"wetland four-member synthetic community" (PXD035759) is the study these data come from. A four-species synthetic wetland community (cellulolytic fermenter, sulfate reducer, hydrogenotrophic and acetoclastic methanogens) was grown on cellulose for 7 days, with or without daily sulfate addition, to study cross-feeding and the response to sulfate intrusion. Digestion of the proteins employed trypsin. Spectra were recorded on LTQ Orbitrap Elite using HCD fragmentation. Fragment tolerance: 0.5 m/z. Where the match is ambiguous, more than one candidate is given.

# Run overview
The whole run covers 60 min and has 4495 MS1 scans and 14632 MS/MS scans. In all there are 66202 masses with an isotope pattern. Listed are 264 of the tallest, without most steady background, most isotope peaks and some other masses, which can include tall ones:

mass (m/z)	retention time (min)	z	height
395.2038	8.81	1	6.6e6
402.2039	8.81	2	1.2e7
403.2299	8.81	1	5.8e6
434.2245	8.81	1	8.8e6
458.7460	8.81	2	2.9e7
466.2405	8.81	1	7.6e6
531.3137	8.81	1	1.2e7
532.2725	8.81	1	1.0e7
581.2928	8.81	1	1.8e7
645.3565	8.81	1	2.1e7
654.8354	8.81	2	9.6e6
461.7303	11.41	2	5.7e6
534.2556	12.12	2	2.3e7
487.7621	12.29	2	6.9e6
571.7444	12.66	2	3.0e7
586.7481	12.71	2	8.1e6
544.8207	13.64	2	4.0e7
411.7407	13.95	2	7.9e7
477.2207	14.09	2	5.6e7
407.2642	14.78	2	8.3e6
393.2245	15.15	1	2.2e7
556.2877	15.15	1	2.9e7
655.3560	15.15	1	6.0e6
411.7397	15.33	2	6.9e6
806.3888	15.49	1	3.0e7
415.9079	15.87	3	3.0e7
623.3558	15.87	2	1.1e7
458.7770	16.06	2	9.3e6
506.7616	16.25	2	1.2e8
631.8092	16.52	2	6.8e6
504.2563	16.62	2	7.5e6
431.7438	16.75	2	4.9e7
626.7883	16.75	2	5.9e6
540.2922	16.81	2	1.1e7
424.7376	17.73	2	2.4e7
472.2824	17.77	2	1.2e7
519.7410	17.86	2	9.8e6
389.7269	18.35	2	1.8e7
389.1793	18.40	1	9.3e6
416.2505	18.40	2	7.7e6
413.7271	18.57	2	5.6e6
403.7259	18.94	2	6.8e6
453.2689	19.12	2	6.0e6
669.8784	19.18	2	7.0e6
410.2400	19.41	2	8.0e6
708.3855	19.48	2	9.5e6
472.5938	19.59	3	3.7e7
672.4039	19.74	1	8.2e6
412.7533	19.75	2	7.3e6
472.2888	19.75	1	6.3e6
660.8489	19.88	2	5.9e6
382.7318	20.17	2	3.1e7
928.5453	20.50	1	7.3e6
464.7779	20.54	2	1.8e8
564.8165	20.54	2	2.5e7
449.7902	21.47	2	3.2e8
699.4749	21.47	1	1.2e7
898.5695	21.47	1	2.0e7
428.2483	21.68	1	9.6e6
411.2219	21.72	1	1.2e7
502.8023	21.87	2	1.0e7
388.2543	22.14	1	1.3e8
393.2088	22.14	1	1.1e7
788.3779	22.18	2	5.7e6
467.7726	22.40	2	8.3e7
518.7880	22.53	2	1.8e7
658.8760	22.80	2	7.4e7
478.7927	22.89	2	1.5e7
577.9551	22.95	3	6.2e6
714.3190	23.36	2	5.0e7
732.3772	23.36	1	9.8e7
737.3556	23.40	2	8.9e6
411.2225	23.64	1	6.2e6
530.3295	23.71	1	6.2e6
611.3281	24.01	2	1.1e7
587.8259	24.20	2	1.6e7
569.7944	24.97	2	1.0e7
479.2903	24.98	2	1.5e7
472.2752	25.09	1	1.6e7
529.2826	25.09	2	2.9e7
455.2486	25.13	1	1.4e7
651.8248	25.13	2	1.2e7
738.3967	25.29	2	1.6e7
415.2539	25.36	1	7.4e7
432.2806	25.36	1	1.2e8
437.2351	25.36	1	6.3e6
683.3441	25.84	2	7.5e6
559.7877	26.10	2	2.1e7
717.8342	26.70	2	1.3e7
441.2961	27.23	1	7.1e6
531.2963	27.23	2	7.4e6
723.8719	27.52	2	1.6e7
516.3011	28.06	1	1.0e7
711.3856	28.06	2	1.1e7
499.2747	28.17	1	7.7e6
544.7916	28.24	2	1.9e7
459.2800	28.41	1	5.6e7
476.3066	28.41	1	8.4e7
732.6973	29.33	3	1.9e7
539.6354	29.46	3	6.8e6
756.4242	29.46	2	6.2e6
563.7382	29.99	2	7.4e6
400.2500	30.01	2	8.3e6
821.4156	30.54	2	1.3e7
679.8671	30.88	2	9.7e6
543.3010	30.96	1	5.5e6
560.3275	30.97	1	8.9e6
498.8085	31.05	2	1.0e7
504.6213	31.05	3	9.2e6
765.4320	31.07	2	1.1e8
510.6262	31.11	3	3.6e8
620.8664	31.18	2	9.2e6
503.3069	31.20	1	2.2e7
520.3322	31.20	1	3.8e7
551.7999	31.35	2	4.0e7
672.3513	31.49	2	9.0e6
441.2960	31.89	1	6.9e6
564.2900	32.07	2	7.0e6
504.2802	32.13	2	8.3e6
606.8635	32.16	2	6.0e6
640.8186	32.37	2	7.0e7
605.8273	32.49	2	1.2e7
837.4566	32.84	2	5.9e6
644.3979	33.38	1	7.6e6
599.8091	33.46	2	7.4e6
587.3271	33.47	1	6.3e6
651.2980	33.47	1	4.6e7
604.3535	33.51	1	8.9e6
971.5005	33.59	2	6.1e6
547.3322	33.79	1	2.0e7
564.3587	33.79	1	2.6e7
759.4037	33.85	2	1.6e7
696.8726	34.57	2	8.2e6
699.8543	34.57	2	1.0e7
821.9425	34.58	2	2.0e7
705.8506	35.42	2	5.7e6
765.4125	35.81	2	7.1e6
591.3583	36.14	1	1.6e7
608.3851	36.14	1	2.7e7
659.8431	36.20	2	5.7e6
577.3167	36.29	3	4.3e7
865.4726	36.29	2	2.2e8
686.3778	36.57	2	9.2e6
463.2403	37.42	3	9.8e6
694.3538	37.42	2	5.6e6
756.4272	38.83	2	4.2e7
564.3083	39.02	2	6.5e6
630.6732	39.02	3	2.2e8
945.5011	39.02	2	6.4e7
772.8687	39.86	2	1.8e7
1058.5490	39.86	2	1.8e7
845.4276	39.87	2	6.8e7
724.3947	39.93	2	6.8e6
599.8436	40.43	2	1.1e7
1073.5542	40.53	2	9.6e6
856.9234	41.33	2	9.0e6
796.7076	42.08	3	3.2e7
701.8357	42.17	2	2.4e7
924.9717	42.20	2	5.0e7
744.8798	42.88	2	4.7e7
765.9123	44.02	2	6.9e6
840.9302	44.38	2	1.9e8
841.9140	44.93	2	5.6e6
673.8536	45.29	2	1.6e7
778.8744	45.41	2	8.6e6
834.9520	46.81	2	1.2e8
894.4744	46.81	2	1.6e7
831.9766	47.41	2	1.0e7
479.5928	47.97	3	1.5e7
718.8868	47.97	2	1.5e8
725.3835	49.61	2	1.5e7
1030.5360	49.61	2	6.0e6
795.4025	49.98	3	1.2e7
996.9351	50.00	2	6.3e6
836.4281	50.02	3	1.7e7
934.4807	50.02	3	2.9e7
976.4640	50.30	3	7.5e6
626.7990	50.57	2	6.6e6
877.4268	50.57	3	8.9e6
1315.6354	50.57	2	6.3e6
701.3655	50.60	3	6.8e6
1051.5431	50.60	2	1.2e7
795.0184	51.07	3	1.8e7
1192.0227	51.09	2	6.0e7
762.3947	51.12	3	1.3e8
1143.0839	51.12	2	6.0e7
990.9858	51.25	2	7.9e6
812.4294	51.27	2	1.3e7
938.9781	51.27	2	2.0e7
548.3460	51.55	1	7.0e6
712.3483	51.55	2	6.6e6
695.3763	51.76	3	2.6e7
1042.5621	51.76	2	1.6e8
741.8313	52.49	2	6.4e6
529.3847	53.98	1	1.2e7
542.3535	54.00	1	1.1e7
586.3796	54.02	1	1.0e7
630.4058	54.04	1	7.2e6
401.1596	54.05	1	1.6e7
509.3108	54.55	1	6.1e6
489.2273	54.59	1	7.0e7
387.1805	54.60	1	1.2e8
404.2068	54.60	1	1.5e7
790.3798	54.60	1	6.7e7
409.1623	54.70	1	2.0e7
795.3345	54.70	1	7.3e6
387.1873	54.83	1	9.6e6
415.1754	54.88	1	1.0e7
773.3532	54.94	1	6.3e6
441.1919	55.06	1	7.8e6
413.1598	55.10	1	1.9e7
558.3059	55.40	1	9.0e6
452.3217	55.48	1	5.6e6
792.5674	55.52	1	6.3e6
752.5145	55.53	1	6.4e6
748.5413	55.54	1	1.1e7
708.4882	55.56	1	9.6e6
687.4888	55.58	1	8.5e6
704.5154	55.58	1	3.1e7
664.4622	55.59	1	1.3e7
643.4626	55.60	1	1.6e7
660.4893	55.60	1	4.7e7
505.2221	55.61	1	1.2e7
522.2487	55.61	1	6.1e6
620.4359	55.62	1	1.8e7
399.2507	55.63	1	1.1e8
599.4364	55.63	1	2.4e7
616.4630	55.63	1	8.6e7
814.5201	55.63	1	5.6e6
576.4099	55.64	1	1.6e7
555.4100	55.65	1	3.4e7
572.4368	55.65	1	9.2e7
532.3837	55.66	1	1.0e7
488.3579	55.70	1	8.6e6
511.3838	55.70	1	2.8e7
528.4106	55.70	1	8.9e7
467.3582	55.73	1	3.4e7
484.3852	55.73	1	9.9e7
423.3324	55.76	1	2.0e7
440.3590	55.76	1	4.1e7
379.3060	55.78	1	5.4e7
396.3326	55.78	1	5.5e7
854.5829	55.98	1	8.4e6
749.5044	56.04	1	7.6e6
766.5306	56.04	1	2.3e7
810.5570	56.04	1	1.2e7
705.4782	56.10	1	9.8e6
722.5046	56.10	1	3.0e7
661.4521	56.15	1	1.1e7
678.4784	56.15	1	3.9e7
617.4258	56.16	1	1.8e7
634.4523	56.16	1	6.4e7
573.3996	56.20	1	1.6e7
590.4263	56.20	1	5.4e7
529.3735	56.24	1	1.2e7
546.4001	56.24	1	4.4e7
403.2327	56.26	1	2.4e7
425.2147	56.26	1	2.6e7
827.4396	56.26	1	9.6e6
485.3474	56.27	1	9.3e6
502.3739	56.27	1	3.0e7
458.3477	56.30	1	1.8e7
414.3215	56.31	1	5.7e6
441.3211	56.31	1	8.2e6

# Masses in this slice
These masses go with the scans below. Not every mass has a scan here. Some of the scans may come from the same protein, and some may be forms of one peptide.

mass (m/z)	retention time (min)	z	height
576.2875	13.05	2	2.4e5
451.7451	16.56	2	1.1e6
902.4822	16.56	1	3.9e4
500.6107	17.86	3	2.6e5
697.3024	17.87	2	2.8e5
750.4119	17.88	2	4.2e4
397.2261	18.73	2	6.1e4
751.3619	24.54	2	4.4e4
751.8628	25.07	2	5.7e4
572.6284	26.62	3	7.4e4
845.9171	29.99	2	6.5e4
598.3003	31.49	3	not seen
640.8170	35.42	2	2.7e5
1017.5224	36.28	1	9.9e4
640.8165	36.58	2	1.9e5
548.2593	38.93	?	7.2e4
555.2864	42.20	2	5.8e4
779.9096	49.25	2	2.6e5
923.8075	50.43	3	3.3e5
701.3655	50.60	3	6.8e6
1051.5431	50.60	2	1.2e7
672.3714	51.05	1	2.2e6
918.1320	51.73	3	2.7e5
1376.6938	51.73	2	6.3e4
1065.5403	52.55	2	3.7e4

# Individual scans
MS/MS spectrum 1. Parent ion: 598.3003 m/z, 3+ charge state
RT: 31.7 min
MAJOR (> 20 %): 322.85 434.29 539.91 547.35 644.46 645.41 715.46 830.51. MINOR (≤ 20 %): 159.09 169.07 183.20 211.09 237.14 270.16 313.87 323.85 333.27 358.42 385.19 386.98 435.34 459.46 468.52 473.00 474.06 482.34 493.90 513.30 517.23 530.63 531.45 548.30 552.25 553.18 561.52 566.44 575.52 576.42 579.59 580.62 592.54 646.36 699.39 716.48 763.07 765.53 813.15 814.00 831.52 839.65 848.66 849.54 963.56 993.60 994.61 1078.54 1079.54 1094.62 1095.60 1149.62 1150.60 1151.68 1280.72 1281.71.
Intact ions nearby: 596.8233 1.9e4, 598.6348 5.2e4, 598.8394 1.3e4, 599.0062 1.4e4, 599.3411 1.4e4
Best candidate: PATDKWTYDAPLTTGR (very strong, 99%)
Source protein: Kelch repeat protein (Ccel_0108, B8I4E2)
Labelled peaks: imm W at 159.09, b2 at 169.07, b3 at 270.16, y6^2 at 322.85, y3 at 333.27, y7^2 at 358.42, b4 at 385.19, y4 at 434.29, y4 13C at 435.34, b8^2 at 482.34, b5 at 513.30, b9^2 at 539.91, y5 at 547.35, y5 13C at 548.30, b10-H2O^2 or y15^3 at 566.44, b10^2 at 575.52, parent-H2O^3 at 592.54, y6 at 644.46, y6 13C at 645.41, b6 at 699.39, y7 at 715.46, y7 13C at 716.48, y14^2 at 813.15, y8 at 830.51, y8 13C at 831.52, y15-H2O^2 at 839.65, y15^2 at 848.66, b8 at 963.56, y9 at 993.60, y9 13C at 994.61, b9 at 1078.54, y10 at 1094.62, y10 13C at 1095.60, b10 at 1149.62, y11 at 1280.72, y11 13C at 1281.71

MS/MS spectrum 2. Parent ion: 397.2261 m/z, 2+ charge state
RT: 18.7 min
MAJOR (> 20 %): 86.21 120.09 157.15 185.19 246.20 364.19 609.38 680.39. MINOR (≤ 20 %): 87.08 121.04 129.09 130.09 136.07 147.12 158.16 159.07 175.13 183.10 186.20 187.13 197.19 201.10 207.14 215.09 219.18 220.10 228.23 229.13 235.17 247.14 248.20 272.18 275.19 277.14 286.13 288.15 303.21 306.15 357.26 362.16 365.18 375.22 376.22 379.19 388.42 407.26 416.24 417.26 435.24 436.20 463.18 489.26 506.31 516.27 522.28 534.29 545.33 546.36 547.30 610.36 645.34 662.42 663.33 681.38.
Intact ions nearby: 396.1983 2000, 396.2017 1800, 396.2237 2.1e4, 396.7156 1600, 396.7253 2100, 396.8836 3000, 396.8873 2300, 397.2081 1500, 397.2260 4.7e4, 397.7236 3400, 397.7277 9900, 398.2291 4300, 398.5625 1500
Best candidate: IASFEVK (very strong, 99%)
Source protein: Kelch repeat protein (Ccel_0108, B8I4E2)
Labelled peaks: imm F at 120.09, y1-H2O at 129.09, y1 at 147.12, a2 at 157.15, b2 at 185.19, y2-H2O at 228.23, y2 at 246.20, b3 at 272.18, y3-H2O at 357.26, y3 at 375.22, y4 at 522.28, y5 at 609.38, y5 13C at 610.36, y6-H2O at 662.42, y6 at 680.39, y6 13C at 681.38

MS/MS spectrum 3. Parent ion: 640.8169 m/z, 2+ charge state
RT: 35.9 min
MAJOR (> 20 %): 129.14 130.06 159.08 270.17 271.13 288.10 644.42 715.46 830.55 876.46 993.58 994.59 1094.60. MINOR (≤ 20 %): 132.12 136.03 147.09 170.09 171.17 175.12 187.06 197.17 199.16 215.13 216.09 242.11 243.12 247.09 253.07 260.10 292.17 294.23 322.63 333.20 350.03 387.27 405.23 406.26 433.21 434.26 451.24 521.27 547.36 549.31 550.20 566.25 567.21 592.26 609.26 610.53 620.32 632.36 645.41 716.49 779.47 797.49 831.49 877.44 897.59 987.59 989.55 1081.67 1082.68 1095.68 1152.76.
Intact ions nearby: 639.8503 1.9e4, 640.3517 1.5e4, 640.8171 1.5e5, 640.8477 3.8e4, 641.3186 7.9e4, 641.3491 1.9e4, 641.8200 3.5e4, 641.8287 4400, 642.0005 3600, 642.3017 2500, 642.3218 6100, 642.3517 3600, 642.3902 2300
Relative to scan 1, the neutral mass is about 512.26 Da lighter. Shared peaks include that scan's y3, y4, y5, y6, y7, y8, y9 and y10. Moved by the same mass: scan 1's b8 to 451.24 (b3 here), b9 to 566.25 (b4 here).
Best candidate: WTYDAPLTTGR (very strong, 99%)
Source protein: Kelch repeat protein (Ccel_0108, B8I4E2)
Labelled peaks: imm Y at 136.03, y1 at 175.12, y2-NH3 at 215.13, a2 at 260.10, b2-H2O at 270.17, b2-NH3 at 271.13, b2 at 288.10, y3 at 333.20, b3-H2O at 433.21, y4 at 434.26, b3 at 451.24, y5 at 547.36, b4 at 566.25, a5 at 609.26, y6 at 644.42, y6 13C at 645.41, y7 at 715.46, y7 13C at 716.49, y8 at 830.55, y8 13C at 831.49, y9 at 993.58, y9 13C at 994.59, y10 at 1094.60, y10 13C at 1095.68

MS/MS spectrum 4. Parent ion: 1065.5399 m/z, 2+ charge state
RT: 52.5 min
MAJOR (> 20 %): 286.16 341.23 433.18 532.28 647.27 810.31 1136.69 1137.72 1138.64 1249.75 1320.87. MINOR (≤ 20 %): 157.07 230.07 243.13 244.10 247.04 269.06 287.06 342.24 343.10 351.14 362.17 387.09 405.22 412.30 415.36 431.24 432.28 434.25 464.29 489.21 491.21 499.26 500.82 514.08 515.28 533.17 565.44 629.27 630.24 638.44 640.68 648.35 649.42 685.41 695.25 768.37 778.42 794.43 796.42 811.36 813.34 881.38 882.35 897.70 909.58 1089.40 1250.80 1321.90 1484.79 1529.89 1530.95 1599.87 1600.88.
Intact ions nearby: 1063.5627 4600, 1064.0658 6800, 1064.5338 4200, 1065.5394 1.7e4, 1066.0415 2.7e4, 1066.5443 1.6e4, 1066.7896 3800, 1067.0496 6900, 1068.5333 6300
Best candidate: [Formyl]-QEFVDYALPLIQGESAPPK (strong, 90%)
Source protein: Pyrophosphate--fructose 6-phosphate 1-phosphotransferase (pfp, B8I4R1)
Labelled peaks: b1 at 157.07, y2 at 244.10, b2-NH3 at 269.06, b2 at 286.16, y3 at 341.23, a3 at 405.22, y4 at 412.30, b3-H2O at 415.36, b3 at 433.18, b3 13C at 434.25, y5 at 499.26, b4 at 532.28, b4 13C at 533.17, b5-H2O at 629.27, b5 at 647.27, b5 13C at 648.35, y7 at 685.41, y8-NH3 at 796.42, b6 at 810.31, b6 13C at 811.36, y8 at 813.34, b7 at 881.38, b7 13C at 882.35, y9-NH3 at 909.58, y11 at 1136.69, y11 13C at 1137.72, y12 at 1249.75, y12 13C at 1250.80, y13 at 1320.87, y13 13C at 1321.90, b13-H2O at 1484.79

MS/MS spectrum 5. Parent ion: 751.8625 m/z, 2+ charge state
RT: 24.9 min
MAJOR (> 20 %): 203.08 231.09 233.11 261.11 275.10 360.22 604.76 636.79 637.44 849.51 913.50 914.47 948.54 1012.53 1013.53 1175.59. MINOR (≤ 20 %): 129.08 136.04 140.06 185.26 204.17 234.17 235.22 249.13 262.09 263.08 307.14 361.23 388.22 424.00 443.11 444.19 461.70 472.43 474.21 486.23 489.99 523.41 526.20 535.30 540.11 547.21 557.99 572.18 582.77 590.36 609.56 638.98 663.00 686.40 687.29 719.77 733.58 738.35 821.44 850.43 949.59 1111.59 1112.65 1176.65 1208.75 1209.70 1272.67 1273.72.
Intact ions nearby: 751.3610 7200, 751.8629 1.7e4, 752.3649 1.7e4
Best candidate: TEPYVYSQM[Oxidation]IAGK (very strong, 99%)
Source protein: Glycosyltransferase 36 (Ccel_2109, B8I421)
Labelled peaks: y1-H2O at 129.08, imm Y at 136.04, a2 at 203.08, y2 at 204.17, b2 at 231.09, y3 at 275.10, y4 at 388.22, b4-NH3 at 474.21, y5 at 535.30, b5-H2O at 572.18, b5 at 590.36, y11^2 at 636.79, y8 at 913.50, y8 13C at 914.47, y9 at 1012.53, y9 13C at 1013.53, y10 at 1175.59, y10 13C at 1176.65, y11 at 1272.67, y11 13C at 1273.72

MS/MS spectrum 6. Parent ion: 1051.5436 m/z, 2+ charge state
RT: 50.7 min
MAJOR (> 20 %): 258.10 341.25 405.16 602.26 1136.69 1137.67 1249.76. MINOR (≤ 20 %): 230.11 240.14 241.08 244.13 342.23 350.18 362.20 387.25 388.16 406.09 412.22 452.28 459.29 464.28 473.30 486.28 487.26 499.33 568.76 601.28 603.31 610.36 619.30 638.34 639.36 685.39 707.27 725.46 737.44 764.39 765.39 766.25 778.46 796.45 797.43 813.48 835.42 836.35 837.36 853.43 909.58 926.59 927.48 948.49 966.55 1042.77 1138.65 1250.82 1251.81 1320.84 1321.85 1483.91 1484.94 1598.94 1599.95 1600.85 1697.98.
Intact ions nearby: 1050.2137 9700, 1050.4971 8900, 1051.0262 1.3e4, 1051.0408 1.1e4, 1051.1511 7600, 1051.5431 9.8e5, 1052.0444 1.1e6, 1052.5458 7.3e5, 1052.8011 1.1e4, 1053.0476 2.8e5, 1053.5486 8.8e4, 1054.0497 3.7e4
Against scan 4, the neutral mass is about 27.99 Da lighter. Shared peaks include that scan's y3, y4, y5, y7, y8, y11, y12 and y13. Moved by the same mass: scan 4's b2 to 258.10, b3 to 405.16, b5 to 619.30, b7 to 853.43.
Best candidate: QEFVDYALPLIQGESAPPK (very strong, 99%)
Source protein: Pyrophosphate--fructose 6-phosphate 1-phosphotransferase (pfp, B8I4R1)
Labelled peaks: a2 at 230.11, b2-H2O at 240.14, y2 at 244.13, b2 at 258.10, y3 at 341.25, b3-H2O at 387.25, b3-NH3 at 388.16, b3 at 405.16, b3 13C at 406.09, y4 at 412.22, b4-H2O at 486.28, b4-NH3 at 487.26, y5 at 499.33, b5-H2O at 601.28, b5-NH3 at 602.26, b5-NH3 13C at 603.31, y6-H2O at 610.36, b5 at 619.30, y7 at 685.39, b6-H2O at 764.39, b6-NH3 at 765.39, b6-NH3 13C at 766.25, y8-NH3 at 796.45, y8-NH3 13C at 797.43, y8 at 813.48, b7-H2O at 835.42, b7 at 853.43, y9-NH3 at 909.58, y9 at 926.59, y9 13C at 927.48, b8-H2O at 948.49, b8 at 966.55, parent-H2O^2 at 1042.77, y11 at 1136.69, y11 13C at 1137.67, y12 at 1249.76, y12 13C at 1250.82, y13 at 1320.84, y13 13C at 1321.85, y14 at 1483.91, y14 13C at 1484.94, y15 at 1598.94, y15 13C at 1599.95, y16 at 1697.98

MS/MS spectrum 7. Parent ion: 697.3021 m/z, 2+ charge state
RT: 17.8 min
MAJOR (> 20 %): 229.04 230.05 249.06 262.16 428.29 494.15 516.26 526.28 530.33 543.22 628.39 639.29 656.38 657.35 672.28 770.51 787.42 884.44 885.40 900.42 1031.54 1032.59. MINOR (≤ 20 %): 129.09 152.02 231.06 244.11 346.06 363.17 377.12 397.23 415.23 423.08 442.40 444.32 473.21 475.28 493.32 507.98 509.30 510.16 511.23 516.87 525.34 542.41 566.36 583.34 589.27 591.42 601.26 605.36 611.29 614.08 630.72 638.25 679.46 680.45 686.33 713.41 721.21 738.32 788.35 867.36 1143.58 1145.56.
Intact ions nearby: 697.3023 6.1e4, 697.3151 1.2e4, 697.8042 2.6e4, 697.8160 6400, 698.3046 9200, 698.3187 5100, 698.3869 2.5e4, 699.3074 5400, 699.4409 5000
Best candidate: KGNNEIGGNFNDD (very strong, 99%)
Source protein: Glycosyltransferase 36 (Ccel_2109, B8I421)
Labelled peaks: y2 at 249.06, y3 at 363.17, b4-NH3 at 397.23, y4 at 510.16, b5-H2O at 525.34, b5-NH3 at 526.28, b5 at 543.22, a6 at 628.39, b6-NH3 at 639.29, b6 at 656.38, b6 13C at 657.35, b7 at 713.41, y7 at 738.32, b8 at 770.51, b9-NH3 at 867.36, b9 at 884.44, b9 13C at 885.40, b10 at 1031.54, b10 13C at 1032.59, b11 at 1145.56

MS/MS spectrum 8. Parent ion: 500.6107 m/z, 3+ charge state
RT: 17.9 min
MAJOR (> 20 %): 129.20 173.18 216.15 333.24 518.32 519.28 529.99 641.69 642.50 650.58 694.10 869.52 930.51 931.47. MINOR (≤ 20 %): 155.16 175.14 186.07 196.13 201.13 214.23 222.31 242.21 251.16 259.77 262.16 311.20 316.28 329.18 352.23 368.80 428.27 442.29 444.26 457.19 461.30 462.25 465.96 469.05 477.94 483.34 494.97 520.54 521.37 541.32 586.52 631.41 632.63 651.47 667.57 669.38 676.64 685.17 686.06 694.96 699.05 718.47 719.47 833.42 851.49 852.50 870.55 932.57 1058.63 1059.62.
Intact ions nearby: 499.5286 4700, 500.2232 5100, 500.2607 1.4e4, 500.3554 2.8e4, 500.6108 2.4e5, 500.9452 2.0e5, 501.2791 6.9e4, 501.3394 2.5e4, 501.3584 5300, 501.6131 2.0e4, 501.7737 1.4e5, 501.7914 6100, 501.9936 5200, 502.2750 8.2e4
Best candidate: LSQIKPDSIGQASR (very strong, 99%)
Source protein: tRNA uridine 5-carboxymethylaminomethyl modification enzyme MnmG (mnmG, B8I2A9)
Labelled peaks: a2 at 173.18, y1 at 175.14, b2 at 201.13, y5^2 at 259.77, y2 at 262.16, b3-H2O at 311.20, b3 at 329.18, y3 at 333.24, b4 at 442.29, y4-NH3 at 444.26, y4 at 461.30, y4 13C at 462.25, y9^2 at 465.96, y5 at 518.32, y5 13C at 519.28, b10^2 at 520.54, y10^2 at 529.99, y11^2 at 586.52, y6 at 631.41, y12^2 at 650.58, b6 at 667.57, y13^2 at 694.10, y7 at 718.47, y7 13C at 719.47, y8 at 833.42, b8-H2O at 851.49, b8 at 869.52, b8 13C at 870.55, y9 at 930.51, y9 13C at 931.47, y10 at 1058.63, y10 13C at 1059.62

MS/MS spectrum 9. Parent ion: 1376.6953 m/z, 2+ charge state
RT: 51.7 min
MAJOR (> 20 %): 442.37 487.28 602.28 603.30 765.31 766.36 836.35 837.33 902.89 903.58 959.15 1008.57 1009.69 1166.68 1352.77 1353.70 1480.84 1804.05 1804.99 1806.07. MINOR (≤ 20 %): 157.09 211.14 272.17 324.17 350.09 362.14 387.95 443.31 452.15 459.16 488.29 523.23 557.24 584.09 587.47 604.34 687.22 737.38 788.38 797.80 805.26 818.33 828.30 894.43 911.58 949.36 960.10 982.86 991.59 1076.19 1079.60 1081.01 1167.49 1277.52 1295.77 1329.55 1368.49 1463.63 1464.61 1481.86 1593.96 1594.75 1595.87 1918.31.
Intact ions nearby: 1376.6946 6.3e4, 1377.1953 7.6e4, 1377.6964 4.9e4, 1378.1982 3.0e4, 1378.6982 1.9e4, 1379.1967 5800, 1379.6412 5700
Best candidate: [Gln->pyro-Glu]-QEFVDYALPLIQGESAPPKEDGLPR (very strong, 99%)
Source protein: Pyrophosphate--fructose 6-phosphate 1-phosphotransferase (pfp, B8I4R1)
Labelled peaks: y1-H2O at 157.09, y2 at 272.17, y4 at 442.37, y4 13C at 443.31, b4 at 487.28, b4 13C at 488.29, y5 at 557.24, b5 at 602.28, b5 13C at 603.30, a6 at 737.38, b6 at 765.31, b6 13C at 766.36, y15^2 at 797.80, b7-H2O at 818.33, b7 at 836.35, b7 13C at 837.33, y8-NH3 at 894.43, y17^2 at 902.89, y8 at 911.58, b8 at 949.36, y18^2 at 959.15, y9-NH3 at 991.59, y9 at 1008.57, y9 13C at 1009.69, y20^2 at 1076.19, y10 at 1079.60, y11 at 1166.68, y11 13C at 1167.49, y12 at 1295.77, y13 at 1352.77, y13 13C at 1353.70, parent-NH3^2 at 1368.49, y14 at 1480.84, y14 13C at 1481.86, y15 at 1593.96, y17 at 1804.05, y17 13C at 1804.99

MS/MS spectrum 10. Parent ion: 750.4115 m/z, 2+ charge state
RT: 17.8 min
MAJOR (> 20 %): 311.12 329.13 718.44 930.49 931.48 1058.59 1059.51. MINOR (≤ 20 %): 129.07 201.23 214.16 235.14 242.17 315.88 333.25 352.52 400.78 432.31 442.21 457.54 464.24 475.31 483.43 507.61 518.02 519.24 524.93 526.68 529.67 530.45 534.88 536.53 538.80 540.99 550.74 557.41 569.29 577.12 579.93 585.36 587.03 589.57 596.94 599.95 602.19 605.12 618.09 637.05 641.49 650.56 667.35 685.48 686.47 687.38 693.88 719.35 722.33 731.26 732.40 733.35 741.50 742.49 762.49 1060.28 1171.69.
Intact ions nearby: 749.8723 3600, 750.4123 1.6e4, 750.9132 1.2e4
The same neutral mass as scan 8, in a different charge state and at about the same time. Shared peaks include that scan's b4, b6, y3, y7, y9, y10, y10^2 and y13^2.
Best candidate: LSQIKPDSIGQASR (very strong, 99%)
Source protein: tRNA uridine 5-carboxymethylaminomethyl modification enzyme MnmG (mnmG, B8I2A9)
Labelled peaks: b2 at 201.23, b3-H2O at 311.12, b3 at 329.13, y3 at 333.25, b4 at 442.21, y10^2 at 529.67, y12^2 or b6-NH3 at 650.56, b6 at 667.35, y13^2 at 693.88, y7 at 718.44, y7 13C at 719.35, parent-H2O^2 at 741.50, y9 at 930.49, y9 13C at 931.48, y10 at 1058.59, y10 13C at 1059.51, y11 at 1171.69

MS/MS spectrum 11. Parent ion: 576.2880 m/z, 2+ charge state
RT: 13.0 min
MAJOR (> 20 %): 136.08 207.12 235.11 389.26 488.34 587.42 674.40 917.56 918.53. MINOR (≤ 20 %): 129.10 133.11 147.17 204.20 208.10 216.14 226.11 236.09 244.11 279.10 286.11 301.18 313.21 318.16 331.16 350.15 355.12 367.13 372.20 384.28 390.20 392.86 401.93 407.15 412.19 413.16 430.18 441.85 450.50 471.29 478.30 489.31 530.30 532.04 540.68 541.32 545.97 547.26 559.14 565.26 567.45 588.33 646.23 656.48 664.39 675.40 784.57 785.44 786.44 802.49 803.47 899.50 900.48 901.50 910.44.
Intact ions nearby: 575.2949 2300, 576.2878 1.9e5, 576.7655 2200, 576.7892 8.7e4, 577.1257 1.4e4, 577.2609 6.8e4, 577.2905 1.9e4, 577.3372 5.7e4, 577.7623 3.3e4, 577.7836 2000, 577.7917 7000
Best candidate: AYDQSVVANGK (very strong, 99%)
Source protein: Kelch repeat protein (Ccel_0108, B8I4E2)
Labelled peaks: y1-H2O at 129.10, imm Y at 136.08, y1 at 147.17, y2 at 204.20, a2 at 207.12, b2 at 235.11, y3-NH3 at 301.18, y3 at 318.16, b3 at 350.15, y4-NH3 at 372.20, y4 at 389.26, y4 13C at 390.20, y5-NH3 at 471.29, b4 at 478.30, y5 at 488.34, y5 13C at 489.31, b5-H2O at 547.26, b5 at 565.26, y6 at 587.42, y6 13C at 588.33, b6-H2O at 646.23, y7-H2O at 656.48, b6 at 664.39, y7 at 674.40, y7 13C at 675.40, y8-H2O at 784.57, y8-NH3 at 785.44, y8-NH3 13C at 786.44, y8 at 802.49, y8 13C at 803.47, y9-H2O at 899.50, y9-NH3 at 900.48, y9-NH3 13C at 901.50, y9 at 917.56, y9 13C at 918.53

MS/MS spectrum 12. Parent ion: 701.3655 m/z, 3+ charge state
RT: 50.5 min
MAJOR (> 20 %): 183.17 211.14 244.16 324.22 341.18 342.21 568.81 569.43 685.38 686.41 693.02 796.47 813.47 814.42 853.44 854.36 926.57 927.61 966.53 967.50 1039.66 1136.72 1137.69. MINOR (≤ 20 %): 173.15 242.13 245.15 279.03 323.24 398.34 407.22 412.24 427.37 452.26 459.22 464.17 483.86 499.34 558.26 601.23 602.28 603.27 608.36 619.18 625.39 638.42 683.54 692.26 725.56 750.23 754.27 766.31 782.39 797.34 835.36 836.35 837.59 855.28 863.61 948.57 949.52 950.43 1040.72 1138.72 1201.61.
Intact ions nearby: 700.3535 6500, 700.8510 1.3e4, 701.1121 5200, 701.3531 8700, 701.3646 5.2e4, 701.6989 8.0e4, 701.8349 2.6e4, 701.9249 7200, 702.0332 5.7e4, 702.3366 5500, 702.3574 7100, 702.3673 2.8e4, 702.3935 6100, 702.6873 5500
Same neutral mass as scan 6, in a different charge state and at about the same time. The peaks in common include that scan's y2, y3, y4, y5, y7, y8, y9 and y11.
Best candidate: QEFVDYALPLIQGESAPPK (very strong, 99%)
Source protein: Pyrophosphate--fructose 6-phosphate 1-phosphotransferase (pfp, B8I4R1)
Labelled peaks: y2 at 244.16, y3-H2O at 323.24, y3-NH3 at 324.22, y3 at 341.18, y8^2 at 407.22, y4 at 412.24, y5 at 499.34, y11^2 at 568.81, y12^2 at 625.39, y7 at 685.38, y7 13C at 686.41, b6 at 782.39, y8-NH3 at 796.47, y8-NH3 13C at 797.34, y8 at 813.47, y8 13C at 814.42, b7 at 853.44, y9 at 926.57, y9 13C at 927.61, b8-H2O at 948.57, b8-NH3 at 949.52, b8-NH3 13C at 950.43, b8 at 966.53, b8 13C at 967.50, y10 at 1039.66, y10 13C at 1040.72, y11 at 1136.72, y11 13C at 1137.69

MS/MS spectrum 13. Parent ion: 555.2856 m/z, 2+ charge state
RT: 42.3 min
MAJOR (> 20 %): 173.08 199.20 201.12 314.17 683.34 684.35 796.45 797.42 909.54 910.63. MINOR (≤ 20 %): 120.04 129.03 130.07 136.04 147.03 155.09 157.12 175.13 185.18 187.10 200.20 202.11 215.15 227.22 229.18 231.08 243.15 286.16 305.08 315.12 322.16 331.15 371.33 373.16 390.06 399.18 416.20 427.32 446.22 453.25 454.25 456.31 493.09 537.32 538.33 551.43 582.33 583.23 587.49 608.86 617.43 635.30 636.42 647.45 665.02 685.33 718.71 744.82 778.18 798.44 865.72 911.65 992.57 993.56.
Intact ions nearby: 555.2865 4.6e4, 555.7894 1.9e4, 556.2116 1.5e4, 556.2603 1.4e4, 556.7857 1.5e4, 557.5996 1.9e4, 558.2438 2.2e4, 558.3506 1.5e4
Best candidate: AEIITEMFR (very strong, 99%)
Source protein: Minor capsid 2 protein (Ccel_3048, B8I908)
Labelled peaks: imm F at 120.04, y1-H2O at 157.12, a2 at 173.08, y1 at 175.13, b2 at 201.12, a3 at 286.16, b3 at 314.17, y2 at 322.16, b4 at 427.32, y7-H2O^2 at 446.22, y3 at 453.25, y3 13C at 454.25, y4 at 582.33, y4 13C at 583.23, y5 at 683.34, y5 13C at 684.35, y6 at 796.45, y6 13C at 797.42, y7 at 909.54, y7 13C at 910.63

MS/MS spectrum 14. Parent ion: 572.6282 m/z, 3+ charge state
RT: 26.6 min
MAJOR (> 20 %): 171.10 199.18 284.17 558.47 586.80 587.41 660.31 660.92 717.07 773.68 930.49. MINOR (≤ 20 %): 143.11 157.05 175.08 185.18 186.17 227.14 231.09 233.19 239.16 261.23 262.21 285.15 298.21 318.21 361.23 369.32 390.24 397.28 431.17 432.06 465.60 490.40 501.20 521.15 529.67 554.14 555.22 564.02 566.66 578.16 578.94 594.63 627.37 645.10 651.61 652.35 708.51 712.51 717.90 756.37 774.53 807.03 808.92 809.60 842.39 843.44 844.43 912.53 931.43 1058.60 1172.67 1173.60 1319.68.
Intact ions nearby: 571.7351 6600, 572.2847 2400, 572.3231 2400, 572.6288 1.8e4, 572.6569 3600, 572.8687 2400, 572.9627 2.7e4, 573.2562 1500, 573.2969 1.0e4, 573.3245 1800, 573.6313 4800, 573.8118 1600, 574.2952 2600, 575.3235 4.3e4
Best candidate: VAIIFGGQSSEHEVSR (very strong, 99%)
Source protein: D-alanine--D-alanine ligase (ddl, B8I590)
Labelled peaks: a2 at 143.11, y1-H2O at 157.05, b2 at 171.10, y1 at 175.08, b4^2 at 199.18, y2 at 262.21, b3 at 284.17, y3 at 361.23, a4 at 369.32, b4 at 397.28, y4 at 490.40, y9-H2O^2 or y9-NH3^2 at 521.15, y10^2 at 558.47, y11^2 at 586.80, y5 at 627.37, y12-H2O^2 at 651.61, y12^2 at 660.31, y13^2 at 717.07, y6 at 756.37, y14^2 at 773.68, y15^2 at 808.92, y7 at 843.44, y7 13C at 844.43, y8-H2O at 912.53, y8 at 930.49, y8 13C at 931.43, y9 at 1058.60, y11 at 1172.67, y11 13C at 1173.60, y12 at 1319.68

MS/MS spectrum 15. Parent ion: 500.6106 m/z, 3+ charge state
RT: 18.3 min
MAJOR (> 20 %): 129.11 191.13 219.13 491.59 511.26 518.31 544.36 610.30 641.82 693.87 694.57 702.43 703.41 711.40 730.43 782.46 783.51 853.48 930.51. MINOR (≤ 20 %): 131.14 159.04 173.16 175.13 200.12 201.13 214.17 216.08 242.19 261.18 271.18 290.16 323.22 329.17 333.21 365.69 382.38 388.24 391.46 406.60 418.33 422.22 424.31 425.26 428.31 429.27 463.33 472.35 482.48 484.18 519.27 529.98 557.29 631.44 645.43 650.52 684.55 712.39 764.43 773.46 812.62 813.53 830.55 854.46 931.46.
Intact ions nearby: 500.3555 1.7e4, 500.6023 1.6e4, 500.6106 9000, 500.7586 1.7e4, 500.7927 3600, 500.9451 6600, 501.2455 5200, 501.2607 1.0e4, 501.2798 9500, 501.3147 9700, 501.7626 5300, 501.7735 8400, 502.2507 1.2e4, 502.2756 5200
Same precursor as scan 8 and at about the same time. Shared peaks include that scan's b3, y1, y3, y5, y6, y9, y10^2 and y13^2.
Best candidate: LSQIKPDSIGQASR (very strong, 99%)
Source protein: tRNA uridine 5-carboxymethylaminomethyl modification enzyme MnmG (mnmG, B8I2A9)
Labelled peaks: a2 at 173.16, y1 at 175.13, b2 at 201.13, b3 at 329.17, y3 at 333.21, b4-H2O at 424.31, b4-NH3 at 425.26, y5 at 518.31, y5 13C at 519.27, y10^2 at 529.98, y6 at 631.44, y13^2 at 693.87, b7 at 782.46, b7 13C at 783.51, y9 at 930.51, y9 13C at 931.46

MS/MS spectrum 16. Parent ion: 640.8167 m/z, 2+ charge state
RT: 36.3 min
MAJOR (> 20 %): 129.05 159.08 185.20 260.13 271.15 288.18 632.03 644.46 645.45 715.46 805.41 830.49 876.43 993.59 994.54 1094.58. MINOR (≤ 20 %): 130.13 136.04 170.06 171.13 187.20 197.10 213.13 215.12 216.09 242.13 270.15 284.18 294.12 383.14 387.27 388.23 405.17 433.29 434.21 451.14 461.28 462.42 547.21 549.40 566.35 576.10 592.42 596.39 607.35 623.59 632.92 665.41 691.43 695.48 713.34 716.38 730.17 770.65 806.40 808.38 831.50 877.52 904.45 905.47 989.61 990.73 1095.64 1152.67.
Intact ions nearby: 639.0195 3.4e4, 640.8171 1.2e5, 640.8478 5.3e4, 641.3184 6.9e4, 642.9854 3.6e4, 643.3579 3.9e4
The same precursor as scan 3 and at about the same time. Recurring here: scan 3's b4, y4, y5, y6, y7, y8, y9 and y10.
Best candidate: WTYDAPLTTGR (very strong, 99%)
Source protein: Kelch repeat protein (Ccel_0108, B8I4E2)
Labelled peaks: imm Y at 136.04, y2-NH3 at 215.12, a2 at 260.13, b2-H2O at 270.15, b2 at 288.18, b3-H2O at 433.29, y4 at 434.21, b3 at 451.14, y5 at 547.21, b4 at 566.35, parent-H2O^2 at 632.03, y6 at 644.46, y6 13C at 645.45, y7 at 715.46, y8 at 830.49, y8 13C at 831.50, y9 at 993.59, y9 13C at 994.54, y10 at 1094.58, y10 13C at 1095.64

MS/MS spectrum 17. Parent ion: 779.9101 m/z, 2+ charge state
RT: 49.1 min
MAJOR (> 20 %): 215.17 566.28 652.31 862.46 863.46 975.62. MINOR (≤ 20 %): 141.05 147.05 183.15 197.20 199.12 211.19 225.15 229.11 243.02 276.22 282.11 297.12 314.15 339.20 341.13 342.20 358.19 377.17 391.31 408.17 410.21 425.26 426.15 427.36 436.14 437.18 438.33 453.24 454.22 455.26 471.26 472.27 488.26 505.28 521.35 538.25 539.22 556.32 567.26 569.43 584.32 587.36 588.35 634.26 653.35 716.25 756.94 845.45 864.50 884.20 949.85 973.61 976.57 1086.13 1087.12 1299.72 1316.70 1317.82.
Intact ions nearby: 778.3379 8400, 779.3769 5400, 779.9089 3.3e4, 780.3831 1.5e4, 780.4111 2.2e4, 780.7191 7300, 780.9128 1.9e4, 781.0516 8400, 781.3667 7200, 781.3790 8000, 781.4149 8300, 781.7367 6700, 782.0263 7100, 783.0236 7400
Best candidate: EIGGNIIPIFNDEK (very strong, 99%)
Source protein: Glycosyltransferase 36 (Ccel_2109, B8I421)
Labelled peaks: y1 at 147.05, a2 at 215.17, b2-H2O at 225.15, b2 at 243.02, y2 at 276.22, b3-H2O at 282.11, b4-H2O at 339.20, y3 at 391.31, b5-H2O at 453.24, b5-NH3 at 454.22, b5 at 471.26, y4 at 505.28, a6 at 556.32, b6-H2O at 566.28, b6 at 584.32, y5-H2O at 634.26, y5 at 652.31, y5 13C at 653.35, y7-NH3 at 845.45, y7 at 862.46, y7 13C at 863.46, y8 at 975.62, y8 13C at 976.57, y12-NH3 at 1299.72, y12 at 1316.70, y12 13C at 1317.82

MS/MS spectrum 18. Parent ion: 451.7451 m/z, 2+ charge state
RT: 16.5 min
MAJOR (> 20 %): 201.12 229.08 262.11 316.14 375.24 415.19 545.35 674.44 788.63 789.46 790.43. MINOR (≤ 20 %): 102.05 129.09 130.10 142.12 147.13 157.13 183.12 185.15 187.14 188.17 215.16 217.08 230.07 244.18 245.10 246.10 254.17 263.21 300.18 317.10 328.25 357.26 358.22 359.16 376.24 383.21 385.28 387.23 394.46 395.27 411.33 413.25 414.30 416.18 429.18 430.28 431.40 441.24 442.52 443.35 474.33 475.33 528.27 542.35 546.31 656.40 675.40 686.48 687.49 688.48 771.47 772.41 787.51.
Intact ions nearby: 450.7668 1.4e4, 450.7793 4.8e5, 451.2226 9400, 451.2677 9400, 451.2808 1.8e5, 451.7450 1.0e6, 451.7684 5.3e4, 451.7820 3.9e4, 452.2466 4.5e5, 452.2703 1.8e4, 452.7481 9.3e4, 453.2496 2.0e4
Best candidate: IDEAVIDK (very strong, 99%)
Source protein: 3-methyl-2-oxobutanoate hydroxymethyltransferase (panB, B8I2Z4)
Labelled peaks: y1-H2O at 129.09, y1 at 147.13, a2 at 201.12, b2 at 229.08, y2-H2O at 244.18, y2-NH3 at 245.10, y2 at 262.11, y3-H2O at 357.26, y3 at 375.24, y3 13C at 376.24, b4 at 429.18, y4 at 474.33, y4 13C at 475.33, b5 at 528.27, y5 at 545.35, y5 13C at 546.31, y6-H2O at 656.40, y6 at 674.44, y6 13C at 675.40, y7-H2O at 771.47, y7 at 789.46, y7 13C at 790.43

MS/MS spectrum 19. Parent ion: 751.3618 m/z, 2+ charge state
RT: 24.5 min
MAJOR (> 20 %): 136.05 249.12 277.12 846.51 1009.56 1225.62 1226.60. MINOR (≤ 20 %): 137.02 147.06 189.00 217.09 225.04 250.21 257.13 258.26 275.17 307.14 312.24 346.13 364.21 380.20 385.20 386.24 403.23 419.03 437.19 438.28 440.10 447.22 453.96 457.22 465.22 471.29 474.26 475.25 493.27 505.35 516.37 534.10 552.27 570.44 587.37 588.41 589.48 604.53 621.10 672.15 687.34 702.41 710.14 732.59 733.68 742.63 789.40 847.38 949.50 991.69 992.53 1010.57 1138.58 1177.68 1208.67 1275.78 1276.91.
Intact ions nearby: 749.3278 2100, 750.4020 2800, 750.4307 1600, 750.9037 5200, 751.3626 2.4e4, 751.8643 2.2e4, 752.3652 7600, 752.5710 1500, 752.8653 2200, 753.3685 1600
Best candidate: YISEYGSDLAQQK (very strong, 99%)
Source protein: Pyrophosphate--fructose 6-phosphate 1-phosphotransferase (pfp, B8I4R1)
Labelled peaks: y1 at 147.06, a2 at 249.12, y2-H2O at 257.13, y2 at 275.17, b2 at 277.12, b3-H2O at 346.13, b3 at 364.21, y3-H2O at 385.20, y3-NH3 or y7-H2O^2 at 386.24, y3 at 403.23, y4-NH3 at 457.22, a4 at 465.22, y4 at 474.26, b4 at 493.27, y9^2 at 505.35, y5 at 587.37, y6 at 702.41, y7 at 789.40, y8 at 846.51, y8 13C at 847.38, y9 at 1009.56, y9 13C at 1010.57, y10 at 1138.58, y11 at 1225.62, y11 13C at 1226.60

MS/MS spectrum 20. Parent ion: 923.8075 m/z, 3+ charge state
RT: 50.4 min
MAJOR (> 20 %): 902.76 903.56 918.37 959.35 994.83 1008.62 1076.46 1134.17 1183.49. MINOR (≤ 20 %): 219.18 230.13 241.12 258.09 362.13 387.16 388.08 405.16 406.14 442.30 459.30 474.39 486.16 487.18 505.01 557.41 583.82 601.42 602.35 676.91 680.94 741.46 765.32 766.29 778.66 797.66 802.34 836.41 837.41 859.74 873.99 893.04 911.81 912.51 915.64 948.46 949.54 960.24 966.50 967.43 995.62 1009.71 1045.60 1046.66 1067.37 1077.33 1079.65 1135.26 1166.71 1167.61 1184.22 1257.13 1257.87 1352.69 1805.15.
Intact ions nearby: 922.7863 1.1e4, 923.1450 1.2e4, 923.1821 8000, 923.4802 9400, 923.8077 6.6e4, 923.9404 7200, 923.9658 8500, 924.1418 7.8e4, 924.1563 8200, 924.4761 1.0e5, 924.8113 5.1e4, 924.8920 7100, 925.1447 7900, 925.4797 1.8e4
Relative to scan 9, the neutral mass is about 17.02 Da heavier. Shared peaks include scan 9's y9, y10, y11, y13, y15^2, y17^2, y18^2 and y20^2. Shifted by that mass: that scan's b8 to 966.50.
Best candidate: QEFVDYALPLIQGESAPPKEDGLPR (very strong, 99%)
Source protein: Pyrophosphate--fructose 6-phosphate 1-phosphotransferase (pfp, B8I4R1)
Labelled peaks: a2 at 230.13, b2-NH3 at 241.12, b2 at 258.09, b3-H2O at 387.16, b3-NH3 at 388.08, b3 at 405.16, b3 13C at 406.14, y4 at 442.30, b4-H2O at 486.16, b4-NH3 at 487.18, y9^2 at 505.01, y5 at 557.41, y11^2 at 583.82, y17^3 or b5-NH3 at 602.35, y13^2 at 676.91, b6-NH3 at 765.32, y15^2 at 797.66, b14^2 at 802.34, b7-NH3 at 836.41, b7-NH3 13C at 837.41, y17^2 at 902.76, b8-H2O at 948.46, y18^2 at 959.35, b8 at 966.50, y19^2 at 994.83, y9 at 1008.62, y9 13C at 1009.71, b9-H2O at 1045.60, b9-H2O 13C at 1046.66, y20^2 at 1076.46, y10 at 1079.65, y11 at 1166.71, y22^2 at 1183.49, b22-H2O^2 at 1184.22, y23^2 at 1257.13, y13 at 1352.69

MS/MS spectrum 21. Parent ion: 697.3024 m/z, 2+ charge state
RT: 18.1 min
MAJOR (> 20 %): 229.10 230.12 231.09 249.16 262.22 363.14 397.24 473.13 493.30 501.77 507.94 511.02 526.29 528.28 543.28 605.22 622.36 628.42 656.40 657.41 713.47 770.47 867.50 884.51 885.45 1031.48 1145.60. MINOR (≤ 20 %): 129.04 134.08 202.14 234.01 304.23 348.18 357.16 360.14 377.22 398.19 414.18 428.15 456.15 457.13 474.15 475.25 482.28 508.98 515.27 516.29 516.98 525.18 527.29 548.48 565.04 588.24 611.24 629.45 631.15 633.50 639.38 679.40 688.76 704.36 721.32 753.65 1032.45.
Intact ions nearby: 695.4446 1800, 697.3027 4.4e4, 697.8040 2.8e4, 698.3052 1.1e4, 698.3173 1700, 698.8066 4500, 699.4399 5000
Same precursor as scan 7 and at about the same time. Shared peaks include scan 7's b6, b7, b8, b9, b10, b11, y2 and y3.
Best candidate: KGNNEIGGNFNDD (very strong, 99%)
Source protein: Glycosyltransferase 36 (Ccel_2109, B8I421)
Labelled peaks: y1 at 134.08, y2 at 249.16, y3 at 363.14, b4-NH3 at 397.24, b4 at 414.18, a5 at 515.27, b5-NH3 at 526.29, b5-NH3 13C at 527.29, b5 at 543.28, a6 at 628.42, b6-NH3 at 639.38, b6 at 656.40, b6 13C at 657.41, b7 at 713.47, y7-NH3 at 721.32, b8 at 770.47, b9-NH3 at 867.50, b9 at 884.51, b9 13C at 885.45, b10 at 1031.48, b10 13C at 1032.45, b11 at 1145.60

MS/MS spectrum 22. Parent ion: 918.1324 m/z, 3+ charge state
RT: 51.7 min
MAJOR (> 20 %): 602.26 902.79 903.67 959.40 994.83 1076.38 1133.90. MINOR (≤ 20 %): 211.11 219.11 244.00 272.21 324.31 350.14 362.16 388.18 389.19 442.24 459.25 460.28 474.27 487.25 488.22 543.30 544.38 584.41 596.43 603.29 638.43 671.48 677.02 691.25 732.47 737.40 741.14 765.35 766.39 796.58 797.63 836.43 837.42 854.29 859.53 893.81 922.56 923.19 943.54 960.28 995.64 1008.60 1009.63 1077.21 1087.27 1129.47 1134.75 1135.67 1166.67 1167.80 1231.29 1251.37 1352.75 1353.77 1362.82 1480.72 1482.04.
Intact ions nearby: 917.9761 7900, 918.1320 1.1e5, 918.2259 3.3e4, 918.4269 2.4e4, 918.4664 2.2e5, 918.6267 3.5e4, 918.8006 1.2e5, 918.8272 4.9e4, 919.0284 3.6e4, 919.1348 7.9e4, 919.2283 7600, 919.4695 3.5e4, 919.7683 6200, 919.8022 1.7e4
The same neutral mass as scan 9, at another charge and at about the same time. Recurring here: scan 9's y9, y11, y13, y14, y15^2, y17^2, y18^2 and y20^2.
Best candidate: [Gln->pyro-Glu]-QEFVDYALPLIQGESAPPKEDGLPR (very strong, 99%)
Source protein: Pyrophosphate--fructose 6-phosphate 1-phosphotransferase (pfp, B8I4R1)
Labelled peaks: y2 at 272.21, b3 at 388.18, b3 13C at 389.19, y4 at 442.24, a4 at 459.25, b4 at 487.25, b4 13C at 488.22, b5 at 602.26, b5 13C at 603.29, y13^2 at 677.02, y14^2 at 741.14, b6 at 765.35, b6 13C at 766.39, y15^2 at 797.63, b7 at 836.43, y17^2 at 902.79, y18^2 at 959.40, y19^2 at 994.83, y9 at 1008.60, y9 13C at 1009.63, y20^2 at 1076.38, y21^2 at 1133.90, y11 at 1166.67, y11 13C at 1167.80, y13 at 1352.75, y13 13C at 1353.77, y14 at 1480.72

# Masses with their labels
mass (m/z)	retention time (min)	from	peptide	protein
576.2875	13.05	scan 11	AYDQSVVANGK	Kelch repeat protein (B8I4E2)
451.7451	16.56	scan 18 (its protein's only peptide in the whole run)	IDEAVIDK	panB (rests on one peptide)
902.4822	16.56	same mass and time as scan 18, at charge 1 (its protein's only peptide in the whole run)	IDEAVIDK	panB (rests on one peptide)
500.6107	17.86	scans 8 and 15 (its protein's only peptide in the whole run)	LSQIKPDSIGQASR	mnmG (rests on one peptide)
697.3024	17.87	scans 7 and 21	KGNNEIGGNFNDD	Glycosyltransferase 36 (B8I421)
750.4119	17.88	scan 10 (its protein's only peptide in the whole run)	LSQIKPDSIGQASR	mnmG (rests on one peptide)
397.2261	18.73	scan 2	IASFEVK	Kelch repeat protein (B8I4E2)
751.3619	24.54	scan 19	YISEYGSDLAQQK	pfp
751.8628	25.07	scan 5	TEPYVYSQM[Oxidation]IAGK	Glycosyltransferase 36 (B8I421)
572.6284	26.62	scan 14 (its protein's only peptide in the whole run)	VAIIFGGQSSEHEVSR	ddl (rests on one peptide)
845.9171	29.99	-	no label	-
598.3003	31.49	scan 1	PATDKWTYDAPLTTGR	Kelch repeat protein (B8I4E2)
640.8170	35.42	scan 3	WTYDAPLTTGR	Kelch repeat protein (B8I4E2)
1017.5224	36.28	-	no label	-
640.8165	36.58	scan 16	WTYDAPLTTGR	Kelch repeat protein (B8I4E2)
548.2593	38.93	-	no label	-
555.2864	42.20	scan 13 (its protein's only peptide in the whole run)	AEIITEMFR	Minor capsid 2 protein (B8I908) (rests on one peptide)
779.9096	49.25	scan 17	EIGGNIIPIFNDEK	Glycosyltransferase 36 (B8I421)
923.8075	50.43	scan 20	QEFVDYALPLIQGESAPPKEDGLPR	pfp
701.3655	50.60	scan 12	QEFVDYALPLIQGESAPPK	pfp
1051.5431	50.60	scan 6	QEFVDYALPLIQGESAPPK	pfp
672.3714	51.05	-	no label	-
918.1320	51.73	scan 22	[Gln->pyro-Glu]-QEFVDYALPLIQGESAPPKEDGLPR	pfp
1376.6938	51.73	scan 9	[Gln->pyro-Glu]-QEFVDYALPLIQGESAPPKEDGLPR	pfp
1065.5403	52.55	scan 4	[Formyl]-QEFVDYALPLIQGESAPPK	pfp

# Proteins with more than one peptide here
- Scans 1, 2, 3, 11 and 16: 4 peptides of Kelch repeat protein (Ccel_0108, B8I4E2). These scans cover residues 307-333 and 435-441 of its 445 residues.
- Scans 4, 6, 9, 12, 19, 20 and 22: 3 peptides of Pyrophosphate--fructose 6-phosphate 1-phosphotransferase (pfp, B8I4R1). These scans cover residues 254-266 and 380-404 of its 415 residues.
- Scans 5, 7, 17 and 21: 3 peptides of Glycosyltransferase 36 (Ccel_2109, B8I421). These scans cover residues 404-416, 692-704 and 789-802 of its 811 residues.